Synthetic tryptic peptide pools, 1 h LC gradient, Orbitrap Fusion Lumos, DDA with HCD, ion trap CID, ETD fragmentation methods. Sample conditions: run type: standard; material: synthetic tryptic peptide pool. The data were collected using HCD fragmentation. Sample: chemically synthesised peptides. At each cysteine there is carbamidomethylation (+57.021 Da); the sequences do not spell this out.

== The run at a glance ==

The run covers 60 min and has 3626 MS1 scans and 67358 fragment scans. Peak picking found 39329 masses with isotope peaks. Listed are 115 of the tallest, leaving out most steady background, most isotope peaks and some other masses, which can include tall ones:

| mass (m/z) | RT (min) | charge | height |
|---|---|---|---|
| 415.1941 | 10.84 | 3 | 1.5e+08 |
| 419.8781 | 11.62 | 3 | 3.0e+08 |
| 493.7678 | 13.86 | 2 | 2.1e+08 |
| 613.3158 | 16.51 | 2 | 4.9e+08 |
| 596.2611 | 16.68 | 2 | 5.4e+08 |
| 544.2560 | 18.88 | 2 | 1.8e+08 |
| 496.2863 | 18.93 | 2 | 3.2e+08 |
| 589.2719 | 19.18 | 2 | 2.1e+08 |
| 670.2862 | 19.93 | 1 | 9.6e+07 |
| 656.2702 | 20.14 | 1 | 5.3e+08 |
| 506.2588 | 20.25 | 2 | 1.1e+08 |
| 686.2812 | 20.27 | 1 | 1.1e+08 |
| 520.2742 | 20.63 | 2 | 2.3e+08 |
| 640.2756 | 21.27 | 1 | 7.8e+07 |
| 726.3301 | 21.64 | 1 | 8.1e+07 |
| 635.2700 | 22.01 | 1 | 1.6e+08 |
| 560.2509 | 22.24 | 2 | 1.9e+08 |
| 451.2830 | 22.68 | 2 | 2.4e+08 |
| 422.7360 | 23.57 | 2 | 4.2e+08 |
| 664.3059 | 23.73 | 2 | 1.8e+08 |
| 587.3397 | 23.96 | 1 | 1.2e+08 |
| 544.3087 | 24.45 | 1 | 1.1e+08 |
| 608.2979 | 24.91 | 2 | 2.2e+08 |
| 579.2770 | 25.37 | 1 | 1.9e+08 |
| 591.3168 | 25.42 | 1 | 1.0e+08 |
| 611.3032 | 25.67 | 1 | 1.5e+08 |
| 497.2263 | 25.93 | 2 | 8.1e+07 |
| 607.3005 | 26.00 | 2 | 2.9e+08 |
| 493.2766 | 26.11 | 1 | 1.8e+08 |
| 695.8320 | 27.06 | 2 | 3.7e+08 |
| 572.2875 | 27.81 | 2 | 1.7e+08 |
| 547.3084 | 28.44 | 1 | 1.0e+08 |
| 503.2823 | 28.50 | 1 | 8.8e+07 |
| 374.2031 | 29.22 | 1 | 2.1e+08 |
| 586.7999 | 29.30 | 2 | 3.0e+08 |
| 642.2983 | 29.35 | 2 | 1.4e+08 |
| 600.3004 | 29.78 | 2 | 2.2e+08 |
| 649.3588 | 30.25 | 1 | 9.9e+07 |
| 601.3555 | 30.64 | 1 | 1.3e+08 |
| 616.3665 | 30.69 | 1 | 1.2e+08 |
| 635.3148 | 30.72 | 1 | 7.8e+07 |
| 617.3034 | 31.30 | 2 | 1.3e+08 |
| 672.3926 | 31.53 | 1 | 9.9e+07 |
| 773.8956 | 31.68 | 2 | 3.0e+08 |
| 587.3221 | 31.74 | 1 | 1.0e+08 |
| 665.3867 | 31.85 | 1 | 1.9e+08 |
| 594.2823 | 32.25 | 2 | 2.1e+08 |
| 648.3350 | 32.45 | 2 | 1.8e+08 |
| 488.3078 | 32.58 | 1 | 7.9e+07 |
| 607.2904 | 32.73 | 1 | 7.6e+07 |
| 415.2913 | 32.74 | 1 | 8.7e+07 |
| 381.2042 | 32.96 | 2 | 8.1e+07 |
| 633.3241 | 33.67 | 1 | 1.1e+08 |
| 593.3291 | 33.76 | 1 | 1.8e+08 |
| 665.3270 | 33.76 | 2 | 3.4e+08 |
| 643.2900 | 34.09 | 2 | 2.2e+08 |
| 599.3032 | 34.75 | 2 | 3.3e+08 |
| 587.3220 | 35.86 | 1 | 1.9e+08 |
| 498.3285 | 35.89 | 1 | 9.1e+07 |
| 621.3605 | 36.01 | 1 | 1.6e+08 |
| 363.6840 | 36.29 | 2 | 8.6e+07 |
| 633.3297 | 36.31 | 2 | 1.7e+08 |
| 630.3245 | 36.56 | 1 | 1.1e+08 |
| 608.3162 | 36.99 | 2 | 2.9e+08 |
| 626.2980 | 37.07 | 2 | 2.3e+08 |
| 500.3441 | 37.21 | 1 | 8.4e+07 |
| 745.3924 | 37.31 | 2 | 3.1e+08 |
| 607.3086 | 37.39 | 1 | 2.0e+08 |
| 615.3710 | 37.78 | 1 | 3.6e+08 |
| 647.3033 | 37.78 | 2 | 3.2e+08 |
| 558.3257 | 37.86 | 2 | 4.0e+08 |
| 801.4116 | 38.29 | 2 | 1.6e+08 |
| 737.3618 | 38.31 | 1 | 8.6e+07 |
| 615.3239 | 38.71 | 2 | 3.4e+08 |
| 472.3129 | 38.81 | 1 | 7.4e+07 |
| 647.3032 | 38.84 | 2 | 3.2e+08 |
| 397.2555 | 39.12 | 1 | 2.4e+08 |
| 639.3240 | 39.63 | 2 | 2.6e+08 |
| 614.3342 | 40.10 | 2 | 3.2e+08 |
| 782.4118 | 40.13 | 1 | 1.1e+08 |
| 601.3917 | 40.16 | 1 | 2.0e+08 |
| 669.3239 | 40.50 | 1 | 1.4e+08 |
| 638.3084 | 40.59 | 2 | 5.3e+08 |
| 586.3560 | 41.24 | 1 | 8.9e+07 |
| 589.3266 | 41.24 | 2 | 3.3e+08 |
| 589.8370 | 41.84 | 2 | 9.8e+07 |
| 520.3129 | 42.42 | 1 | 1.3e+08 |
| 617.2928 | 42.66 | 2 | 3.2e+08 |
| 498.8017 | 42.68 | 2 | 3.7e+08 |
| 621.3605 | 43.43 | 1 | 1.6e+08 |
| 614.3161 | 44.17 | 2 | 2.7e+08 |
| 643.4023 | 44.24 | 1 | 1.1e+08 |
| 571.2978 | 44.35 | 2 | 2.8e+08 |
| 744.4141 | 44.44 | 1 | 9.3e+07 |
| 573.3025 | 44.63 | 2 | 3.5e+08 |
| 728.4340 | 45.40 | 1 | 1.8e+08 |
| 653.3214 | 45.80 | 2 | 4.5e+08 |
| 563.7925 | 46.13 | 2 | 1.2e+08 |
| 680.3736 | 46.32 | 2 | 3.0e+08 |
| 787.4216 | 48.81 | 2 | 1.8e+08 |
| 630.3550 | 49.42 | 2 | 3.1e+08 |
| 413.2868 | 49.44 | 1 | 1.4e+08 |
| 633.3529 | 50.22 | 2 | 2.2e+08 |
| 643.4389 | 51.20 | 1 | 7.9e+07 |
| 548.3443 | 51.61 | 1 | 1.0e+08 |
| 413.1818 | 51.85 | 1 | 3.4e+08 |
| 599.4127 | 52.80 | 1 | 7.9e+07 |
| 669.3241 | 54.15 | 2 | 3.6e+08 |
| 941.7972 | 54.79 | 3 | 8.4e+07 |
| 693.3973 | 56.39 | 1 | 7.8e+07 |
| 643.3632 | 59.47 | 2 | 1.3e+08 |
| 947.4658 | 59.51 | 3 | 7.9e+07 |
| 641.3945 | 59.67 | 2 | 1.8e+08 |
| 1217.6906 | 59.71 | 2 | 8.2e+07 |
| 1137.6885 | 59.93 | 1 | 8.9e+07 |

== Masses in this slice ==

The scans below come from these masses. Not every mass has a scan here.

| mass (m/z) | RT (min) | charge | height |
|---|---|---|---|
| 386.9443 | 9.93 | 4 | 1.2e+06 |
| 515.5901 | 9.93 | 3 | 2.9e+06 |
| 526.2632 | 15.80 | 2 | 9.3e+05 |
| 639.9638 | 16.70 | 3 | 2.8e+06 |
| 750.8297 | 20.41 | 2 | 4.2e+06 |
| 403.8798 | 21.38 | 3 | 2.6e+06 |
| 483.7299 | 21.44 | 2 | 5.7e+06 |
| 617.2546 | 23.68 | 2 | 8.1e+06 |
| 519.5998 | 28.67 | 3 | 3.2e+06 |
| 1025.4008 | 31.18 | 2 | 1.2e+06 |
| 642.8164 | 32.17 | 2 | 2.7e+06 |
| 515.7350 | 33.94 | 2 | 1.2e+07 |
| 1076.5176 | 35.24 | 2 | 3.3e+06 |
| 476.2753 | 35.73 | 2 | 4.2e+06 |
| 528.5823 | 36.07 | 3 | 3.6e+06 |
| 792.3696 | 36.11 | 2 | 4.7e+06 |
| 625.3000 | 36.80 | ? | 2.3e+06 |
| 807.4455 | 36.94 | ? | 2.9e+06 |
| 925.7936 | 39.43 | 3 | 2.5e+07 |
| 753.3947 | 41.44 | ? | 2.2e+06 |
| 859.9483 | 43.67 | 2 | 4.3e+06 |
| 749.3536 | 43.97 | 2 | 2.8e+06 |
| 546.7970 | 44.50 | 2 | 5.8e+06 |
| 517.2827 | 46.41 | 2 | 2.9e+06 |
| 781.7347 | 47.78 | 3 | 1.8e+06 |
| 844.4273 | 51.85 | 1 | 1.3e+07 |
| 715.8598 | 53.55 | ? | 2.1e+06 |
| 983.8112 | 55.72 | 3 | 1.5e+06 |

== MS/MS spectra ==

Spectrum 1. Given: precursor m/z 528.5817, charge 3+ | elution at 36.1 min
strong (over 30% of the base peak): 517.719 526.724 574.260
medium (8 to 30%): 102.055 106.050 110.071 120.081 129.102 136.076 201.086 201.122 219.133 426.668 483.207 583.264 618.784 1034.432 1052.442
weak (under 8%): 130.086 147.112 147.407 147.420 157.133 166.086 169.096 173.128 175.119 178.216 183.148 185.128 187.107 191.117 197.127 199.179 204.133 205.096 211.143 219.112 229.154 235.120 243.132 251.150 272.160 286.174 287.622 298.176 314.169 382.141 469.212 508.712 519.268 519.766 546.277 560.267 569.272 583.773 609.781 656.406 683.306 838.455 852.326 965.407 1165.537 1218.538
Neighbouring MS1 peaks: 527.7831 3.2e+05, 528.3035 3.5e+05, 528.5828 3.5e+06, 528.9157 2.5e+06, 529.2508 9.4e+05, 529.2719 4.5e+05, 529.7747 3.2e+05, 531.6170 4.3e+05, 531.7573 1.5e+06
Peptide call: HPSHDYDISLAELS
ID confidence: 99%
Could also be: none in contention
Identified fragments: 102.055 is Imm-E; 106.050 is y1; 110.071 is Imm-H; 136.076 is Imm-Y; 157.133 is internal-LA-CO; 185.128 is internal-LA; 201.086 is internal-AE; 201.122 is y2-H2O; 219.133 is y2; 235.120 is b2; 243.132 is internal-EL; 272.160 is internal-SLA; 287.622 is b5^2; 314.169 is internal-LAE; 426.668 is b7^2; 483.207 is b8^2; 517.719 is b9-H2O^2; 526.724 is b9^2; 574.260 is b10-H2O^2; 583.264 is b10^2; 583.773 is b10^2 isotope; 609.781 is b11-H2O^2; 618.784 is b11^2; 683.306 is b12^2; 852.326 is b7; 965.407 is b8; 1034.432 is b9-H2O; 1052.442 is b9; 1165.537 is b10

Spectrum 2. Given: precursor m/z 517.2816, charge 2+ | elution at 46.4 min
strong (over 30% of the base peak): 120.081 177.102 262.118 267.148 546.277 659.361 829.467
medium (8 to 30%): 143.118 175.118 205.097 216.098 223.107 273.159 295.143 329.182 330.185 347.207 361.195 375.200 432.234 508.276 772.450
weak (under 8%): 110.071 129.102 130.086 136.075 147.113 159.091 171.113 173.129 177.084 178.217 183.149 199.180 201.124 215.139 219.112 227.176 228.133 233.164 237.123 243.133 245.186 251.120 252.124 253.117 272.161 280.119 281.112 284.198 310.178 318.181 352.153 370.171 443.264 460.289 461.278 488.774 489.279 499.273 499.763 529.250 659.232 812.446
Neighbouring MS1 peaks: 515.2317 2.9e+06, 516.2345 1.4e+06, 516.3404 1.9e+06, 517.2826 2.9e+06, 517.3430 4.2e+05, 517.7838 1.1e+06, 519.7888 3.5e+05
Peptide call: GFGLLNAWR
ID confidence: 99%
Could also be: none in contention
Identified fragments: 120.081 is Imm-F; 143.118 is internal-GL-CO; 159.091 is Imm-W; 171.113 is internal-GL; 175.118 is y1; 177.102 is a2; 199.180 is internal-LL-CO; 205.097 is b2; 227.176 is internal-LL; 228.133 is internal-LN; 262.118 is b3; 284.198 is internal-GLL; 318.181 is internal-FGL; 330.185 is y5^2; 347.207 is a4; 361.195 is y2; 375.200 is b4; 432.234 is y3; 488.774 is y8^2; 489.279 is y8^2 isotope; 508.276 is parent-H2O^2; 529.250 is y4-NH3; 546.277 is y4; 659.361 is y5; 772.450 is y6; 812.446 is y7-NH3; 829.467 is y7

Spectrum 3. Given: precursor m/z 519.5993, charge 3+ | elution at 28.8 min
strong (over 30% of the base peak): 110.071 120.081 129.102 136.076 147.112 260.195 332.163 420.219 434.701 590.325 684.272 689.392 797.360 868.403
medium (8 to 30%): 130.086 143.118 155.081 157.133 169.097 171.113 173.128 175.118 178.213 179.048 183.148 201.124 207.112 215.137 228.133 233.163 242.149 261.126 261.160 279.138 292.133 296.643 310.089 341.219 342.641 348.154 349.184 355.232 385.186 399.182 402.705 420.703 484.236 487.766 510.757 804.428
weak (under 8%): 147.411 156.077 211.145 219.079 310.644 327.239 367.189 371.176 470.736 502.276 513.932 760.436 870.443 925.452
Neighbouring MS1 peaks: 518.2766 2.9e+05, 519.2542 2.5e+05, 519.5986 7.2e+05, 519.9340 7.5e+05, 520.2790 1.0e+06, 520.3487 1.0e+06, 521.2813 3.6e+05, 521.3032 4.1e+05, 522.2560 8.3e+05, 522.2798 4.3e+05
Peptide call: GDHVAGM(+15.99)LAVAVASSR
ID confidence: 90%
Could also be: none in contention
Identified fragments: 110.071 is Imm-H; 143.118 is internal-VA-CO; 171.113 is internal-VA; 175.118 is y1; 228.133 is internal-VAG; 242.149 is internal-AVA; 261.126 is internal-M(+15.99)L; 332.163 is internal-M(+15.99)LA; 341.219 is internal-AVAV; 342.641 is b7^2; 349.184 is y3; 355.232 is internal-LAVA; 399.182 is b8^2; 420.219 is y4; 434.701 is b9^2; 484.236 is b10^2; 590.325 is y6; 684.272 is b7; 689.392 is y7; 760.436 is y8; 797.360 is b8; 868.403 is b9

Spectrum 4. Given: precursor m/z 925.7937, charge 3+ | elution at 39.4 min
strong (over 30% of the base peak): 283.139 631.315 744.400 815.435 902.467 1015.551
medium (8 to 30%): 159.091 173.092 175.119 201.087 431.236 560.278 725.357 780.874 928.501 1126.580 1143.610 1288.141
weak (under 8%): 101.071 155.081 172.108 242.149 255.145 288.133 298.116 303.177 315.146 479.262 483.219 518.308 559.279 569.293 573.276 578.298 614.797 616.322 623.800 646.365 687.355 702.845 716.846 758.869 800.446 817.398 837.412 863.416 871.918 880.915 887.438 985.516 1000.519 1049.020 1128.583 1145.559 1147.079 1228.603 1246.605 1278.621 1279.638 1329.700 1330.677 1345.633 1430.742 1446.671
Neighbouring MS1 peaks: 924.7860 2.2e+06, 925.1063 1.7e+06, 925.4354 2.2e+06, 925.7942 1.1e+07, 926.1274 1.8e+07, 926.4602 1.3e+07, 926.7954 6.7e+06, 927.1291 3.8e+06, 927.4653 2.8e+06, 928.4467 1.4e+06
Peptide call: AEPGQPVHALQGCTWQLSALAEQQR
ID confidence: 99%
Could also be: none in contention
Identified fragments: 101.071 is Imm-Q; 155.081 is internal-PG; 159.091 is Imm-W; 173.092 is a2; 175.119 is y1; 201.087 is b2; 242.149 is internal-LQ; 283.139 is internal-PGQ; 288.133 is internal-TW; 303.177 is y2; 315.146 is internal-WQ; 431.236 is y3; 479.262 is internal-PGQPV; 483.219 is b5; 518.308 is internal-PVHAL; 560.278 is y4; 616.322 is internal-PGQPVH; 631.315 is y5; 646.365 is internal-PVHALQ; 744.400 is y6; 815.435 is y7; 880.915 is b16^2; 887.438 is b9; 902.467 is y8; 1000.519 is b10; 1015.551 is y9; 1049.020 is y18^2; 1126.580 is y10-NH3; 1128.583 is b11; 1143.610 is y10; 1147.079 is y20^2; 1279.638 is y23-NH3^2; 1288.141 is y23^2; 1329.700 is y11; 1345.633 is b13; 1430.742 is y12; 1446.671 is b14

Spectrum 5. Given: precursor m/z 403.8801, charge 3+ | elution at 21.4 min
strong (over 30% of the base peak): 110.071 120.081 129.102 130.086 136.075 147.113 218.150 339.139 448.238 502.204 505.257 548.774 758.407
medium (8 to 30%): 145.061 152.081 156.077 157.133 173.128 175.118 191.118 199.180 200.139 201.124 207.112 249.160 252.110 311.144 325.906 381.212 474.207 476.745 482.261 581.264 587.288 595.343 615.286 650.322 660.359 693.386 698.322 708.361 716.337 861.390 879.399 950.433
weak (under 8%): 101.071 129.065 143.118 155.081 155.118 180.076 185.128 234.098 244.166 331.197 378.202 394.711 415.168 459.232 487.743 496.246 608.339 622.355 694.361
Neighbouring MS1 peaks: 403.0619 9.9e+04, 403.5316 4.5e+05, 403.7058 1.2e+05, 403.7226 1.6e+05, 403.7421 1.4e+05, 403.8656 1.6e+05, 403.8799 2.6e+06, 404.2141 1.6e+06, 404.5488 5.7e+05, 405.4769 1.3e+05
Peptide call: LSGGHYITYAK
ID confidence: 99%
Could also be: none in contention
Identified fragments: 110.071 is Imm-H; 129.102 is y1-H2O; 130.086 is y1-NH3; 136.075 is Imm-Y; 145.061 is internal-SG; 147.113 is y1; 173.128 is a2; 200.139 is y2-H2O; 201.124 is b2; 218.150 is y2; 252.110 is internal-GGH; 339.139 is internal-SGGH; 378.202 is internal-YIT; 381.212 is y3; 415.168 is internal-GGHY; 448.238 is y7^2; 476.745 is y8^2; 482.261 is y4; 487.743 is b9-H2O^2; 505.257 is y9^2; 548.774 is y10^2; 587.288 is a6; 595.343 is y5; 615.286 is b6; 758.407 is y6

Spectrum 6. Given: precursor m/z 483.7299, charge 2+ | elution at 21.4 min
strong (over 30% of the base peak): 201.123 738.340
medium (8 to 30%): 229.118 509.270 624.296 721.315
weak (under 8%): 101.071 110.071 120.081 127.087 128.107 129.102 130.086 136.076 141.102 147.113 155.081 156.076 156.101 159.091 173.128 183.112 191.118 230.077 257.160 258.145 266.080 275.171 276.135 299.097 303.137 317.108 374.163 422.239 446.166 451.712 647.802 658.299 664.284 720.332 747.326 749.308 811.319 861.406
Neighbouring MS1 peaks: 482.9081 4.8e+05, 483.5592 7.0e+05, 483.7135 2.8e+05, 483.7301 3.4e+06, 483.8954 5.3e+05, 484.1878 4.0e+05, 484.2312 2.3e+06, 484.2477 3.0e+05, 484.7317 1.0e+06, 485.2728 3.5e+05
Peptide call: DINDSFQK
ID confidence: 99%
Could also be: none in contention
Identified fragments: 101.071 is Imm-Q; 120.081 is Imm-F; 129.102 is y1-H2O; 130.086 is y1-NH3; 147.113 is y1; 201.123 is a2; 229.118 is b2; 230.077 is internal-ND; 257.160 is y2-H2O; 258.145 is y2-NH3; 275.171 is y2; 276.135 is internal-FQ; 299.097 is internal-NDS-H2O; 317.108 is internal-NDS; 422.239 is y3; 509.270 is y4; 624.296 is y5; 720.332 is y6-H2O; 721.315 is y6-NH3; 738.340 is y6

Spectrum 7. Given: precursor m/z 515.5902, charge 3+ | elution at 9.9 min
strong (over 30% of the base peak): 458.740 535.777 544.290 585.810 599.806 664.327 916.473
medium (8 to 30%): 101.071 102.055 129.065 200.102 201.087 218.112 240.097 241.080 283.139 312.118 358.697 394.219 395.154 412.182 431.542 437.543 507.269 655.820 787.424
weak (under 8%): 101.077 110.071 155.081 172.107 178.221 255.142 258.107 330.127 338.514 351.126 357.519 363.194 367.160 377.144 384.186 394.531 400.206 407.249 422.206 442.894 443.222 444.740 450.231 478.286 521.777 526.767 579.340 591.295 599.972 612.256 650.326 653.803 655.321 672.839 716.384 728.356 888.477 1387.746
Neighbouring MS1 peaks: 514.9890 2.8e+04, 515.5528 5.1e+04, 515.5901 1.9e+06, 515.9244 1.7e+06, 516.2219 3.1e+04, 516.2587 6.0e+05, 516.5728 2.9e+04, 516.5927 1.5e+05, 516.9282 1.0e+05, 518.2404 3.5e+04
Peptide call: RHLATHAEPGQEQA
ID confidence: 99%
Could also be: none in contention
Identified fragments: 101.071 is Imm-Q; 102.055 is Imm-E; 110.071 is Imm-H; 155.081 is internal-PG; 200.102 is y2-H2O; 201.087 is y2-NH3; 218.112 is y2; 240.097 is internal-QE-H2O; 258.107 is internal-QE; 283.139 is internal-PGQ; 330.127 is y3-NH3; 358.697 is b6^2; 394.219 is b7^2; 407.249 is b3; 412.182 is internal-EPGQ; 450.231 is b8-NH3^2; 458.740 is b8^2; 478.286 is b4; 507.269 is b9^2; 526.767 is b10-H2O^2; 535.777 is b10^2; 579.340 is b5; 591.295 is b11-NH3^2; 599.806 is b11^2; 612.256 is y6-NH3; 655.321 is b12-H2O^2; 655.820 is b12-NH3^2; 664.327 is b12^2; 716.384 is b6; 728.356 is b13^2; 787.424 is b7; 888.477 is a8; 916.473 is b8

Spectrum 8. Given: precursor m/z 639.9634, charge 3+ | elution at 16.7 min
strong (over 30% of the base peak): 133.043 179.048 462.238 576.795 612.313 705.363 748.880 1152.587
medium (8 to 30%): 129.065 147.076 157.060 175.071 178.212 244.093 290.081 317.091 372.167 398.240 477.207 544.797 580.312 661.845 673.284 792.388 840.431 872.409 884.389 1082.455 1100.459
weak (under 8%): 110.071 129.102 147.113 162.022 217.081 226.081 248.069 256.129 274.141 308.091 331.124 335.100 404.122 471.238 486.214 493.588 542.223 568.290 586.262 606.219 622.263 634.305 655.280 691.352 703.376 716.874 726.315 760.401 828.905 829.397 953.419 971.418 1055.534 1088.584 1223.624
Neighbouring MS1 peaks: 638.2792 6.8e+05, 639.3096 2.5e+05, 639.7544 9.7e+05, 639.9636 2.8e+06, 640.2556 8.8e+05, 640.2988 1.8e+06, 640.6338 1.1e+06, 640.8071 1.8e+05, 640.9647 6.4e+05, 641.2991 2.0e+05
Peptide call: SSCSSSVAPSQHLQPM(+15.99)AK
ID confidence: 99%
Could also be: none in contention
Identified fragments: 110.071 is Imm-H; 129.102 is y1-H2O; 133.043 is Imm-C(cam); 147.076 is a2; 147.113 is y1; 157.060 is b2-H2O; 175.071 is b2; 248.069 is internal-SC; 256.129 is internal-APS; 274.141 is internal-SSV; 317.091 is b3-H2O; 335.100 is b3; 398.240 is y4-CH4SO; 404.122 is b4-H2O; 462.238 is y4; 544.797 is y10-CH4SO^2; 568.290 is y10-NH3^2; 576.795 is y10^2; 580.312 is y11-CH4SO^2; 612.313 is y11^2; 661.845 is y12^2; 691.352 is internal-PSQHLQ; 703.376 is y6; 705.363 is y13^2; 716.874 is y14-CH4SO^2; 748.880 is y14^2; 760.401 is y15-CH4SO^2; 792.388 is y15^2; 840.431 is y7; 872.409 is y16^2; 1055.534 is y9; 1088.584 is y10-CH4SO; 1152.587 is y10; 1223.624 is y11

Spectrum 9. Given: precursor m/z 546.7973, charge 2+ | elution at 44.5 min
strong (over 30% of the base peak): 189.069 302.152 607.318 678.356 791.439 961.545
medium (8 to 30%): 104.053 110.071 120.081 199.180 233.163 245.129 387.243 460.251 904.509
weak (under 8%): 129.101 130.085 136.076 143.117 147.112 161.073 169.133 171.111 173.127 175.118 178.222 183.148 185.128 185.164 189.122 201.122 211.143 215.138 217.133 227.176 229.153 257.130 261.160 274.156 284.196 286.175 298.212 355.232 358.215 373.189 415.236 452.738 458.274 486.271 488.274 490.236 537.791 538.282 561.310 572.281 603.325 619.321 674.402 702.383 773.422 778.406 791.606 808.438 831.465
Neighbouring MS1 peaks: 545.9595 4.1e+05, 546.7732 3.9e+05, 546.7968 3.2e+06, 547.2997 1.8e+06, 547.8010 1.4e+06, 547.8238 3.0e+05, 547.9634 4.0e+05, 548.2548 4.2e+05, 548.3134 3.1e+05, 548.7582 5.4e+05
Peptide call: MGLLAFRDVA
ID confidence: 99%
Could also be: none in contention
Identified fragments: 104.053 is Imm-M; 120.081 is Imm-F; 161.073 is a2; 171.111 is y2-H2O; 185.128 is internal-LA; 189.069 is b2; 189.122 is y2; 199.180 is internal-LL-CO; 227.176 is internal-LL; 274.156 is a3; 284.196 is internal-GLL; 298.212 is internal-LLA; 302.152 is b3; 355.232 is internal-GLLA; 387.243 is a4; 415.236 is b4; 452.738 is b8^2; 458.274 is a5; 460.251 is y4; 486.271 is b5; 490.236 is internal-AFRD; 537.791 is parent-H2O^2; 538.282 is parent-NH3^2; 607.318 is y5; 678.356 is y6; 773.422 is y7-H2O; 791.439 is y7; 961.545 is y9

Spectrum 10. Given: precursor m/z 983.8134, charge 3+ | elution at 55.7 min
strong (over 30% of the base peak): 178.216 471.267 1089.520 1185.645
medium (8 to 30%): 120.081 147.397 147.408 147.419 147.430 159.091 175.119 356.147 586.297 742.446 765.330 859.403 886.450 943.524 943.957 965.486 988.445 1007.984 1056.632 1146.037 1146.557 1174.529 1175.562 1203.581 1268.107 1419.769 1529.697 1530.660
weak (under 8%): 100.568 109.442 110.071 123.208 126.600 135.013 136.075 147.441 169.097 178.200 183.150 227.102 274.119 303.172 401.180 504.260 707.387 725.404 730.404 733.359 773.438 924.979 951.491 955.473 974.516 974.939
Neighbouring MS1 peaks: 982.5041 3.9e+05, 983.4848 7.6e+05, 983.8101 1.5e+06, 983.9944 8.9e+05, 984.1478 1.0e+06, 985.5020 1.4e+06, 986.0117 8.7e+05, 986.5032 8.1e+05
Peptide call: GLLAFRDVALEFSPEEWECLDPAQR at M+1
ID confidence: 99%
Could also be: none in contention
Identified fragments: 120.081 is Imm-F; 159.091 is Imm-W; 169.097 is internal-PA; 175.119 is y1; 227.102 is internal-PE; 274.119 is internal-CL; 303.172 is y2; 356.147 is internal-PEE; 471.267 is y4; 586.297 is y5; 765.330 is y12^2; 773.438 is b7; 859.403 is y7; 943.524 is b9; 988.445 is y8; 1056.632 is b10; 1146.037 is y19^2; 1146.557 is y19^2 isotope; 1174.529 is y9; 1185.645 is b11; 1419.769 is b13; 1529.697 is y12

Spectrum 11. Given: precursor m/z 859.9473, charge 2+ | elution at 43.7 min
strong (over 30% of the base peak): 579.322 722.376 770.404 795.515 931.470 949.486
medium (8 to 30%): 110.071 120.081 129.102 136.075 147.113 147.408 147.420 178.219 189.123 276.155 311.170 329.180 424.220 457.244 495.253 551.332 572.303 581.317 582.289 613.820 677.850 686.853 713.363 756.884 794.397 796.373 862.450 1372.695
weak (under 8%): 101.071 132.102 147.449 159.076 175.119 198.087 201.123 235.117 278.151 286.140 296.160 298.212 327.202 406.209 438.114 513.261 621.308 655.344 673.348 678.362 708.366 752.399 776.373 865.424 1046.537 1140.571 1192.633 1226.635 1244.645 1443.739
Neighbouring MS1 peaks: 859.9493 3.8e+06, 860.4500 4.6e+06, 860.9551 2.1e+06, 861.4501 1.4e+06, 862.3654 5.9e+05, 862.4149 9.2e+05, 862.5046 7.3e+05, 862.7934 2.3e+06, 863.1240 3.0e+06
Peptide call: GASLLHPWSPPTQASGL
ID confidence: 99%
Could also be: none in contention
Identified fragments: 101.071 is a2; 110.071 is Imm-H; 132.102 is y1; 159.076 is internal-AS; 189.123 is y2; 198.087 is b3-H2O; 201.123 is internal-SL; 235.117 is internal-HP; 276.155 is y3; 278.151 is internal-PPT-H2O; 296.160 is internal-PPT; 311.170 is b4-H2O; 329.180 is b4; 424.220 is internal-PPTQ; 457.244 is y5-H2O; 495.253 is internal-PPTQA; 551.332 is a6; 572.303 is b11^2; 579.322 is b6; 582.289 is internal-PPTQAS; 613.820 is b12-H2O^2; 655.344 is y7-H2O; 673.348 is y7; 677.850 is b13-H2O^2; 678.362 is b13-H2O^2 isotope; 686.853 is b13^2; 713.363 is b14-H2O^2; 722.376 is b14^2; 752.399 is y14^2; 756.884 is b15-H2O^2; 770.404 is y8; 794.397 is b16^2; 862.450 is b8; 931.470 is b9-H2O; 949.486 is b9; 1046.537 is b10; 1140.571 is y11; 1226.635 is b12-H2O; 1244.645 is b12; 1372.695 is b13; 1443.739 is b14

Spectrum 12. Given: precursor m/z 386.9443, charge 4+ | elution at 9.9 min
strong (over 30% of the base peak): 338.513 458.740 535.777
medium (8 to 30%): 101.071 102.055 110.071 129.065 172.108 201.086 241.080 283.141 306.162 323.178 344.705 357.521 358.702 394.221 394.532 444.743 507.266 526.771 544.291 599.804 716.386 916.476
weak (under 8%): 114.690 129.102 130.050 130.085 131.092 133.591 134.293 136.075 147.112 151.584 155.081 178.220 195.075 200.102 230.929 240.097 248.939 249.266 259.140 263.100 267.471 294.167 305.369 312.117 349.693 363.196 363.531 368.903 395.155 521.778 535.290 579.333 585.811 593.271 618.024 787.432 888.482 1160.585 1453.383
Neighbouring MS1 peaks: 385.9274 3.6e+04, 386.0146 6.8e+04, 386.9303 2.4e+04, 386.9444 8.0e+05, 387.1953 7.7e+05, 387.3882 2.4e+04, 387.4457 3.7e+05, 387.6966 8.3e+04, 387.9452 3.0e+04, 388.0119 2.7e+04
The same neutral mass as scan 7, in a different charge state and at about the same time. The peaks in common include that scan's b6^2, b7, b7^2, b8, b8^2, b9^2, b10^2 and b11^2.
Peptide call: RHLATHAEPGQEQA
ID confidence: 99%
Could also be: none in contention
Identified fragments: 101.071 is Imm-Q; 102.055 is Imm-E; 110.071 is Imm-H; 155.081 is internal-PG; 200.102 is y2-H2O; 201.086 is y2-NH3; 283.141 is internal-PGQ; 294.167 is b2; 306.162 is b8^3; 338.513 is b9^3; 349.693 is b6-H2O^2; 357.521 is b10^3; 358.702 is b6^2; 394.221 is b7^2; 458.740 is b8^2; 507.266 is b9^2; 526.771 is b10-H2O^2; 535.777 is b10^2; 579.333 is b5; 599.804 is b11^2; 716.386 is b6; 787.432 is b7; 888.482 is a8; 916.476 is b8

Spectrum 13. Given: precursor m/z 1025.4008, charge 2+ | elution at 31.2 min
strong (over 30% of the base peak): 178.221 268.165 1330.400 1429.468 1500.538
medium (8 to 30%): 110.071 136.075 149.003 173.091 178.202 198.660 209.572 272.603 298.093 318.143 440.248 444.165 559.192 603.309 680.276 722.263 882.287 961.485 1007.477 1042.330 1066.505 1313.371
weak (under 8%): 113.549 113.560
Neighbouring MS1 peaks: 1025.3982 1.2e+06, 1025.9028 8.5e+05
Peptide call: ATLYTAVCQCCYDCHAG
ID confidence: 99%
Could also be: none in contention
Identified fragments: 110.071 is Imm-H; 136.075 is Imm-Y; 173.091 is b2; 268.165 is b3-H2O; 298.093 is internal-CH; 444.165 is y4; 559.192 is y5; 603.309 is b6-H2O; 722.263 is y6; 882.287 is y7; 1042.330 is y8; 1313.371 is y10-NH3; 1330.400 is y10; 1429.468 is y11; 1500.538 is y12

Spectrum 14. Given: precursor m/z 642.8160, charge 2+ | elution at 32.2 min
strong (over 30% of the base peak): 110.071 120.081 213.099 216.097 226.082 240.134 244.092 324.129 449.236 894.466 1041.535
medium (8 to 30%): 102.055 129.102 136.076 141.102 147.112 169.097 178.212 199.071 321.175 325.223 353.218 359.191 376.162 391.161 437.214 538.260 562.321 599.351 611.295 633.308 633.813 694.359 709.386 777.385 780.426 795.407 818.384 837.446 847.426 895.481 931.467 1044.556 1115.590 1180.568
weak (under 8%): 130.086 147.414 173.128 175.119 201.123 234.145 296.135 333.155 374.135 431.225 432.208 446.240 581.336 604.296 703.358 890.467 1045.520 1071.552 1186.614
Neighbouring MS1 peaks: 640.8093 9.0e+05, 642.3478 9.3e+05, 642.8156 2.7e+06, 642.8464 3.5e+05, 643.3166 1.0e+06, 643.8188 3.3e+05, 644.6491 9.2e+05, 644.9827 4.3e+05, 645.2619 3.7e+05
Peptide call: NEFGGAFIQSSK
ID confidence: 99%
Could also be: none in contention
Identified fragments: 102.055 is Imm-E; 120.081 is Imm-F; 129.102 is y1-H2O; 130.086 is y1-NH3; 147.112 is y1; 216.097 is a2; 226.082 is b2-H2O; 234.145 is y2; 244.092 is b2; 321.175 is y3; 333.155 is internal-FGGA; 374.135 is b3-NH3; 391.161 is b3; 431.225 is y4-H2O; 432.208 is y4-NH3; 449.236 is y4; 562.321 is y5; 633.813 is parent-H2O^2; 709.386 is y6; 780.426 is y7; 818.384 is b8-H2O; 837.446 is y8; 894.466 is y9; 895.481 is y9 isotope; 1041.535 is y10

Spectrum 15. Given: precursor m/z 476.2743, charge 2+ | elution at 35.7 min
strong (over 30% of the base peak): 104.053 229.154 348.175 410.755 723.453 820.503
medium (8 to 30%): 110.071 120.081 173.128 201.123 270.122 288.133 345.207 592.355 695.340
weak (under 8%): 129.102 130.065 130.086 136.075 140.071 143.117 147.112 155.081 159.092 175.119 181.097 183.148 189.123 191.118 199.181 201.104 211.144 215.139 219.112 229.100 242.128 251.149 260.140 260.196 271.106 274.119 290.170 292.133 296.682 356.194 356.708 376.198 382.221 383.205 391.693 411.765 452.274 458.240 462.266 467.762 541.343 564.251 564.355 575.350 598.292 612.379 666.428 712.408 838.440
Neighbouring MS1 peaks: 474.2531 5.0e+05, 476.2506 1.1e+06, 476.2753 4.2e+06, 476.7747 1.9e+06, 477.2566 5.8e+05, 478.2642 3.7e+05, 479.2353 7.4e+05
Peptide call: MPGARPLPL
ID confidence: 98%
Could also be: none in contention
Identified fragments: 104.053 is Imm-M; 155.081 is internal-PG; 201.104 is a2; 211.144 is y2-H2O; 229.100 is b2; 229.154 is y2; 382.221 is internal-PGAR; 410.755 is y8^2; 467.762 is parent-NH3^2; 592.355 is internal-PGARPL; 666.428 is y6; 723.453 is y7; 820.503 is y8

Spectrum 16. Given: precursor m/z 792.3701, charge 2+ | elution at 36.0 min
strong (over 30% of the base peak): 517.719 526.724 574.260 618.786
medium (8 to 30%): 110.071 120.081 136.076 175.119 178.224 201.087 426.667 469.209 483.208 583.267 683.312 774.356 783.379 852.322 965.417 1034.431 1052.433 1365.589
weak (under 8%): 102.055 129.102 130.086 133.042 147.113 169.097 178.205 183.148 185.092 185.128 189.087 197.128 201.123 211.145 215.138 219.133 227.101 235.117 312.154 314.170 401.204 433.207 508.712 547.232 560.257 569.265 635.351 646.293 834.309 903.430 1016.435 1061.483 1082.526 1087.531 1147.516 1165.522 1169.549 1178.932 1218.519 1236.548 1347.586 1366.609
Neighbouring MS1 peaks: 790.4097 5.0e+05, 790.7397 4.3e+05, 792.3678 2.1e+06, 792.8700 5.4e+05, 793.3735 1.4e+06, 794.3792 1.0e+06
Same neutral mass as scan 1, in a different charge state and at about the same time. The peaks in common include that scan's b8^2, b9, b9^2, b10, b10^2, b11^2, b12^2 and y2.
Peptide call: HPSHDYDISLAELS
ID confidence: 99%
Could also be: none in contention
Identified fragments: 102.055 is Imm-E; 110.071 is Imm-H; 136.076 is Imm-Y; 185.092 is internal-PS; 185.128 is internal-LA; 201.087 is internal-AE; 201.123 is y2-H2O; 219.133 is y2; 235.117 is b2; 314.170 is internal-LAE; 401.204 is y4-H2O; 426.667 is b7^2; 483.208 is b8^2; 517.719 is b9-H2O^2; 526.724 is b9^2; 583.267 is b10^2; 618.786 is b11^2; 683.312 is b12^2; 783.379 is parent-H2O^2; 834.309 is b7-H2O; 852.322 is b7; 965.417 is b8; 1034.431 is b9-H2O; 1052.433 is b9; 1147.516 is b10-H2O; 1165.522 is b10; 1236.548 is b11; 1347.586 is b12-H2O; 1365.589 is b12; 1366.609 is b12 isotope

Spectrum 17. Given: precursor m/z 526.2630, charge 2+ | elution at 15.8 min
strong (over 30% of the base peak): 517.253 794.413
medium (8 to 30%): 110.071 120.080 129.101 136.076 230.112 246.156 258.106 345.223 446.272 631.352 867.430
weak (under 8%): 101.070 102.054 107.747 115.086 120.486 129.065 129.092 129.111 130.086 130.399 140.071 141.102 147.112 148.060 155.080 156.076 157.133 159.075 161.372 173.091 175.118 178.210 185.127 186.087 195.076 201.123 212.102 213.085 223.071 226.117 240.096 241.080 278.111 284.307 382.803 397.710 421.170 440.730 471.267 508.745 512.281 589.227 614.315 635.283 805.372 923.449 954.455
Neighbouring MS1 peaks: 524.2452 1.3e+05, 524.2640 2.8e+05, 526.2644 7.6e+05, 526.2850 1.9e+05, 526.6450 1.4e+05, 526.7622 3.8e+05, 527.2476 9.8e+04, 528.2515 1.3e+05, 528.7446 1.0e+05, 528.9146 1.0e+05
Peptide call: QEYNATVAR
ID confidence: 99%
Could also be: none in contention
Identified fragments: 101.070 is a1; 102.054 is Imm-E; 129.111 is Imm-R; 136.076 is Imm-Y; 155.080 is internal-AT-H2O; 173.091 is internal-AT; 175.118 is y1; 186.087 is internal-NA; 201.123 is internal-TV; 230.112 is a2; 240.096 is b2-H2O; 241.080 is b2-NH3; 246.156 is y2; 258.106 is b2; 278.111 is internal-YN; 345.223 is y3; 397.710 is y7^2; 421.170 is b3; 446.272 is y4; 517.253 is parent-H2O^2; 589.227 is b5-NH3; 614.315 is y6-NH3; 631.352 is y6; 794.413 is y7; 923.449 is y8

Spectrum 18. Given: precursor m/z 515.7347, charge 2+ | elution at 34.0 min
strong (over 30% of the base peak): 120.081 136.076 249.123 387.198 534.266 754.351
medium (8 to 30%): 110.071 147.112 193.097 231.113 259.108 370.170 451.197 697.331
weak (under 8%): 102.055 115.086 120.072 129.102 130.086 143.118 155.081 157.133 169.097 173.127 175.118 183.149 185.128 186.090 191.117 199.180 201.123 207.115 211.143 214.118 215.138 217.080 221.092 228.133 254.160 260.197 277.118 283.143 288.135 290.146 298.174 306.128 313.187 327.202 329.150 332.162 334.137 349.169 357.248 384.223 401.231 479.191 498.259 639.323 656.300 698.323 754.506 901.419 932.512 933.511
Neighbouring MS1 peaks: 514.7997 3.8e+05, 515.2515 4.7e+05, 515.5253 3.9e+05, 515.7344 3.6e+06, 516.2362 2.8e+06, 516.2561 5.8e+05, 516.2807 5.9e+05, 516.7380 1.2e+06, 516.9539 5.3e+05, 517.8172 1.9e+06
Peptide call: EFGYFPRD
ID confidence: 99%
Could also be: none in contention
Identified fragments: 102.055 is a1; 120.081 is Imm-F; 136.076 is Imm-Y; 193.097 is internal-GY-CO; 221.092 is internal-GY; 249.123 is a2; 254.160 is internal-PR; 259.108 is b2-H2O; 277.118 is b2; 290.146 is y2; 334.137 is b3; 349.169 is y5^2; 370.170 is y3-NH3; 387.198 is y3; 401.231 is internal-FPR; 479.191 is b4-H2O; 534.266 is y4; 697.331 is y5; 698.323 is y5 isotope; 754.351 is y6; 901.419 is y7

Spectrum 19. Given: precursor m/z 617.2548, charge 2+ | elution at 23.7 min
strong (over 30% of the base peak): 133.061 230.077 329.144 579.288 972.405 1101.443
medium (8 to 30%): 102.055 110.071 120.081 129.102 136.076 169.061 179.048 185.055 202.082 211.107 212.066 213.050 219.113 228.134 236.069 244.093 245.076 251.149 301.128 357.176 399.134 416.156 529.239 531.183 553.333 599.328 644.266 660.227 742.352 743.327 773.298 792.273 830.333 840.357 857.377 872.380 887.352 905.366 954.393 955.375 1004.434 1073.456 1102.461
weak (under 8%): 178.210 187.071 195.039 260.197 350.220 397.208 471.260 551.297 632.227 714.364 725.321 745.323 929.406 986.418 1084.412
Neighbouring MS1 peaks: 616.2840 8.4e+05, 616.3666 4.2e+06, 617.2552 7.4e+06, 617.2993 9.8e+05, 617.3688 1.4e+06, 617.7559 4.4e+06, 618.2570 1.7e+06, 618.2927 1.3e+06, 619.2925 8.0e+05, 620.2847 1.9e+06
Peptide call: DNVIHYDDEGG
ID confidence: 99%
Could also be: none in contention
Identified fragments: 102.055 is Imm-E; 110.071 is Imm-H; 133.061 is y2; 136.076 is Imm-Y; 169.061 is internal-EG-H2O; 187.071 is internal-EG; 202.082 is a2; 212.066 is b2-H2O; 213.050 is b2-NH3; 230.077 is b2; 244.093 is y3-H2O; 245.076 is internal-DE; 251.149 is internal-IH; 301.128 is internal-HY; 329.144 is b3; 350.220 is internal-VIH; 416.156 is internal-HYD; 529.239 is internal-IHYD; 531.183 is internal-HYDD; 551.297 is a5; 579.288 is b5; 714.364 is a6; 725.321 is b6-NH3; 742.352 is b6; 792.273 is y7; 840.357 is b7-NH3; 857.377 is b7; 887.352 is y8-H2O; 905.366 is y8; 954.393 is b8-H2O; 955.375 is b8-NH3; 972.405 is b8; 986.418 is y9-H2O; 1004.434 is y9; 1073.456 is a9; 1084.412 is b9-NH3; 1101.443 is b9; 1102.461 is b9 isotope

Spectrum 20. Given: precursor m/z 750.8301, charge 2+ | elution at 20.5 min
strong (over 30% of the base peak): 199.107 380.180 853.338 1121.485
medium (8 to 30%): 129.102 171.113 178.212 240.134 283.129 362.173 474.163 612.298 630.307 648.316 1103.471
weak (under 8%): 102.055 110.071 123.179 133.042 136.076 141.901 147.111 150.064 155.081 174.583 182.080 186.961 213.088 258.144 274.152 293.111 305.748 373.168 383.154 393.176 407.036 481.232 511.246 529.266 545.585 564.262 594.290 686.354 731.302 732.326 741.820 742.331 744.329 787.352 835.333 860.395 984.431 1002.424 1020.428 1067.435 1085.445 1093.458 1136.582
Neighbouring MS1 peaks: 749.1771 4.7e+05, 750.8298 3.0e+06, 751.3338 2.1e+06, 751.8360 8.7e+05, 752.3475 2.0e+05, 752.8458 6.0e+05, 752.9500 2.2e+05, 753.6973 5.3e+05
Peptide call: EKTTSTPDCTPTY
ID confidence: 99%
Could also be: none in contention
Identified fragments: 102.055 is a1; 133.042 is Imm-C(cam); 136.076 is Imm-Y; 171.113 is internal-TP-CO; 182.080 is y1; 199.107 is internal-TP; 213.088 is internal-PD; 240.134 is b2-H2O; 258.144 is b2; 283.129 is y2; 362.173 is y3-H2O; 380.180 is y3; 474.163 is internal-TPDC; 481.232 is y4; 529.266 is b5-H2O; 630.307 is b6-H2O; 648.316 is b6; 741.820 is parent-H2O^2; 742.331 is parent-H2O^2 isotope; 835.333 is y7-H2O; 853.338 is y7; 860.395 is b8; 1002.424 is b9-H2O; 1020.428 is b9; 1103.471 is b10-H2O; 1121.485 is b10

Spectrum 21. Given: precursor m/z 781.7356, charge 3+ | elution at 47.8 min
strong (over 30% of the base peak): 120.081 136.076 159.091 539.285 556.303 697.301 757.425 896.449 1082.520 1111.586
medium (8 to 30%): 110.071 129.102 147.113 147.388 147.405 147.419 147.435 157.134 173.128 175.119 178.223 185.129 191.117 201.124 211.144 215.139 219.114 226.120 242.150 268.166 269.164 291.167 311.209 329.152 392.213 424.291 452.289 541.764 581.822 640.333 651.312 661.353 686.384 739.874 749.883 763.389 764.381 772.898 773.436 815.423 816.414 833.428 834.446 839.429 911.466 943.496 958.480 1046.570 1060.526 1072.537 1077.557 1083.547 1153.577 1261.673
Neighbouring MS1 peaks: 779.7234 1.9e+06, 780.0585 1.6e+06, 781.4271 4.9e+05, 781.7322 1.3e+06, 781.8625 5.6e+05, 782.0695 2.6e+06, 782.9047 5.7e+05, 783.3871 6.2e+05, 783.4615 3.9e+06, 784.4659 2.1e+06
Peptide call: no confident match

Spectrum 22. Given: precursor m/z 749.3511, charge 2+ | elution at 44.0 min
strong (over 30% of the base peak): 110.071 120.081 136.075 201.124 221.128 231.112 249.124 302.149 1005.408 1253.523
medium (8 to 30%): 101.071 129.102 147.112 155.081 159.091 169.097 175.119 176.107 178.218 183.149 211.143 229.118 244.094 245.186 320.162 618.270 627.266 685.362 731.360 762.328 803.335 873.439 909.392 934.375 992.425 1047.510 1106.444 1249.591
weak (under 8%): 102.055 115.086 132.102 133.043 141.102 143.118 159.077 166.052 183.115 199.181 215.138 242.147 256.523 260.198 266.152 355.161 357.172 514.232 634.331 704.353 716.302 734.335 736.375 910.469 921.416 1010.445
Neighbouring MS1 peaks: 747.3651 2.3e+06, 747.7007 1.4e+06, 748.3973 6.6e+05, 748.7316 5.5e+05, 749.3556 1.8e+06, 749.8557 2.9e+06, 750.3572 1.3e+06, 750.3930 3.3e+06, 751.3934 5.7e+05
Peptide call: FTAMSSHFTQDLL
ID confidence: 90%
Could also be: none in contention
Identified fragments: 101.071 is Imm-Q; 110.071 is Imm-H; 120.081 is Imm-F; 132.102 is y1; 201.124 is internal-DL-CO; 221.128 is a2; 229.118 is internal-DL; 231.112 is b2-H2O; 244.094 is internal-QD; 245.186 is y2; 249.124 is b2; 302.149 is b3-H2O; 320.162 is b3; 357.172 is internal-QDL; 618.270 is b11-H2O^2; 627.266 is b11^2; 734.335 is a7; 736.375 is y6; 762.328 is b7; 873.439 is y7; 909.392 is b8; 992.425 is b9-H2O; 1010.445 is b9; 1047.510 is y9; 1249.591 is y11; 1253.523 is b11

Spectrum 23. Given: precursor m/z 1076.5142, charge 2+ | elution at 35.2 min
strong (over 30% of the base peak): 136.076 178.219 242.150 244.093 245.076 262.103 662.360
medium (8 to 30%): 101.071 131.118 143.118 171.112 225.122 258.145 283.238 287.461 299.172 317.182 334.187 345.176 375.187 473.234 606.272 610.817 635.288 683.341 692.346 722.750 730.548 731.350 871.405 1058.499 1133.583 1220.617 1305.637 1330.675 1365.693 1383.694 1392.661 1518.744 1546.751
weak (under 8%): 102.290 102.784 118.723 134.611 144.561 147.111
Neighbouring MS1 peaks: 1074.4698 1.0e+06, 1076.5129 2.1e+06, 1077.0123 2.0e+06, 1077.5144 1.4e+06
Peptide call: LQPVHSPSSSLSYYSSGLQD
ID confidence: 90%
Could also be: none in contention
Identified fragments: 101.071 is Imm-Q; 136.076 is Imm-Y; 143.118 is internal-GL-CO; 171.112 is internal-GL; 225.122 is b2-NH3; 242.150 is b2; 244.093 is y2-H2O; 245.076 is y2-NH3; 258.145 is internal-SGL; 262.103 is y2; 299.172 is internal-GLQ; 334.187 is internal-PVH; 345.176 is internal-SSGL; 375.187 is y3; 606.272 is y6; 610.817 is b12^2; 662.360 is b6; 683.341 is b13-H2O^2; 692.346 is b13^2; 1133.583 is b11; 1220.617 is b12; 1383.694 is b13; 1518.744 is a14; 1546.751 is b14

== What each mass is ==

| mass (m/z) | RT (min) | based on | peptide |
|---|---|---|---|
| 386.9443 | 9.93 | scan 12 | RHLATHAEPGQEQA |
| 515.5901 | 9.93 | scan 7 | RHLATHAEPGQEQA |
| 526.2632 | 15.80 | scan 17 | QEYNATVAR |
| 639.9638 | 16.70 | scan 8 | SSCSSSVAPSQHLQPM(+15.99)AK |
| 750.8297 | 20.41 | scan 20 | EKTTSTPDCTPTY |
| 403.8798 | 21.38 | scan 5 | LSGGHYITYAK |
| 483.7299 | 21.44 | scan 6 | DINDSFQK |
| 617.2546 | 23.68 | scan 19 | DNVIHYDDEGG |
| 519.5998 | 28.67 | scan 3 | GDHVAGM(+15.99)LAVAVASSR |
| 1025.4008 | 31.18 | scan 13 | ATLYTAVCQCCYDCHAG |
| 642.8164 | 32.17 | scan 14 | NEFGGAFIQSSK |
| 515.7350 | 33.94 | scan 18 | EFGYFPRD |
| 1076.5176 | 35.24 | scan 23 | LQPVHSPSSSLSYYSSGLQD |
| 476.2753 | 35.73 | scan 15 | MPGARPLPL |
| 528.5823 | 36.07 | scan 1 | HPSHDYDISLAELS |
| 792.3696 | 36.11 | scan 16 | HPSHDYDISLAELS |
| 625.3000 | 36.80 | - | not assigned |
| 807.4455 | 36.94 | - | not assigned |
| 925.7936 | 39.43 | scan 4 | AEPGQPVHALQGCTWQLSALAEQQR |
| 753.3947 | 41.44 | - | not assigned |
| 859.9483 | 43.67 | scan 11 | GASLLHPWSPPTQASGL |
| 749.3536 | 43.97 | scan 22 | FTAMSSHFTQDLL |
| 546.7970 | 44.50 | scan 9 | MGLLAFRDVA |
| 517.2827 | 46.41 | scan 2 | GFGLLNAWR |
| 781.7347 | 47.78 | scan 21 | not assigned |
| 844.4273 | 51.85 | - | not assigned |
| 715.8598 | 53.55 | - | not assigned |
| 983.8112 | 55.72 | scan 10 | GLLAFRDVALEFSPEEWECLDPAQR at M+1 |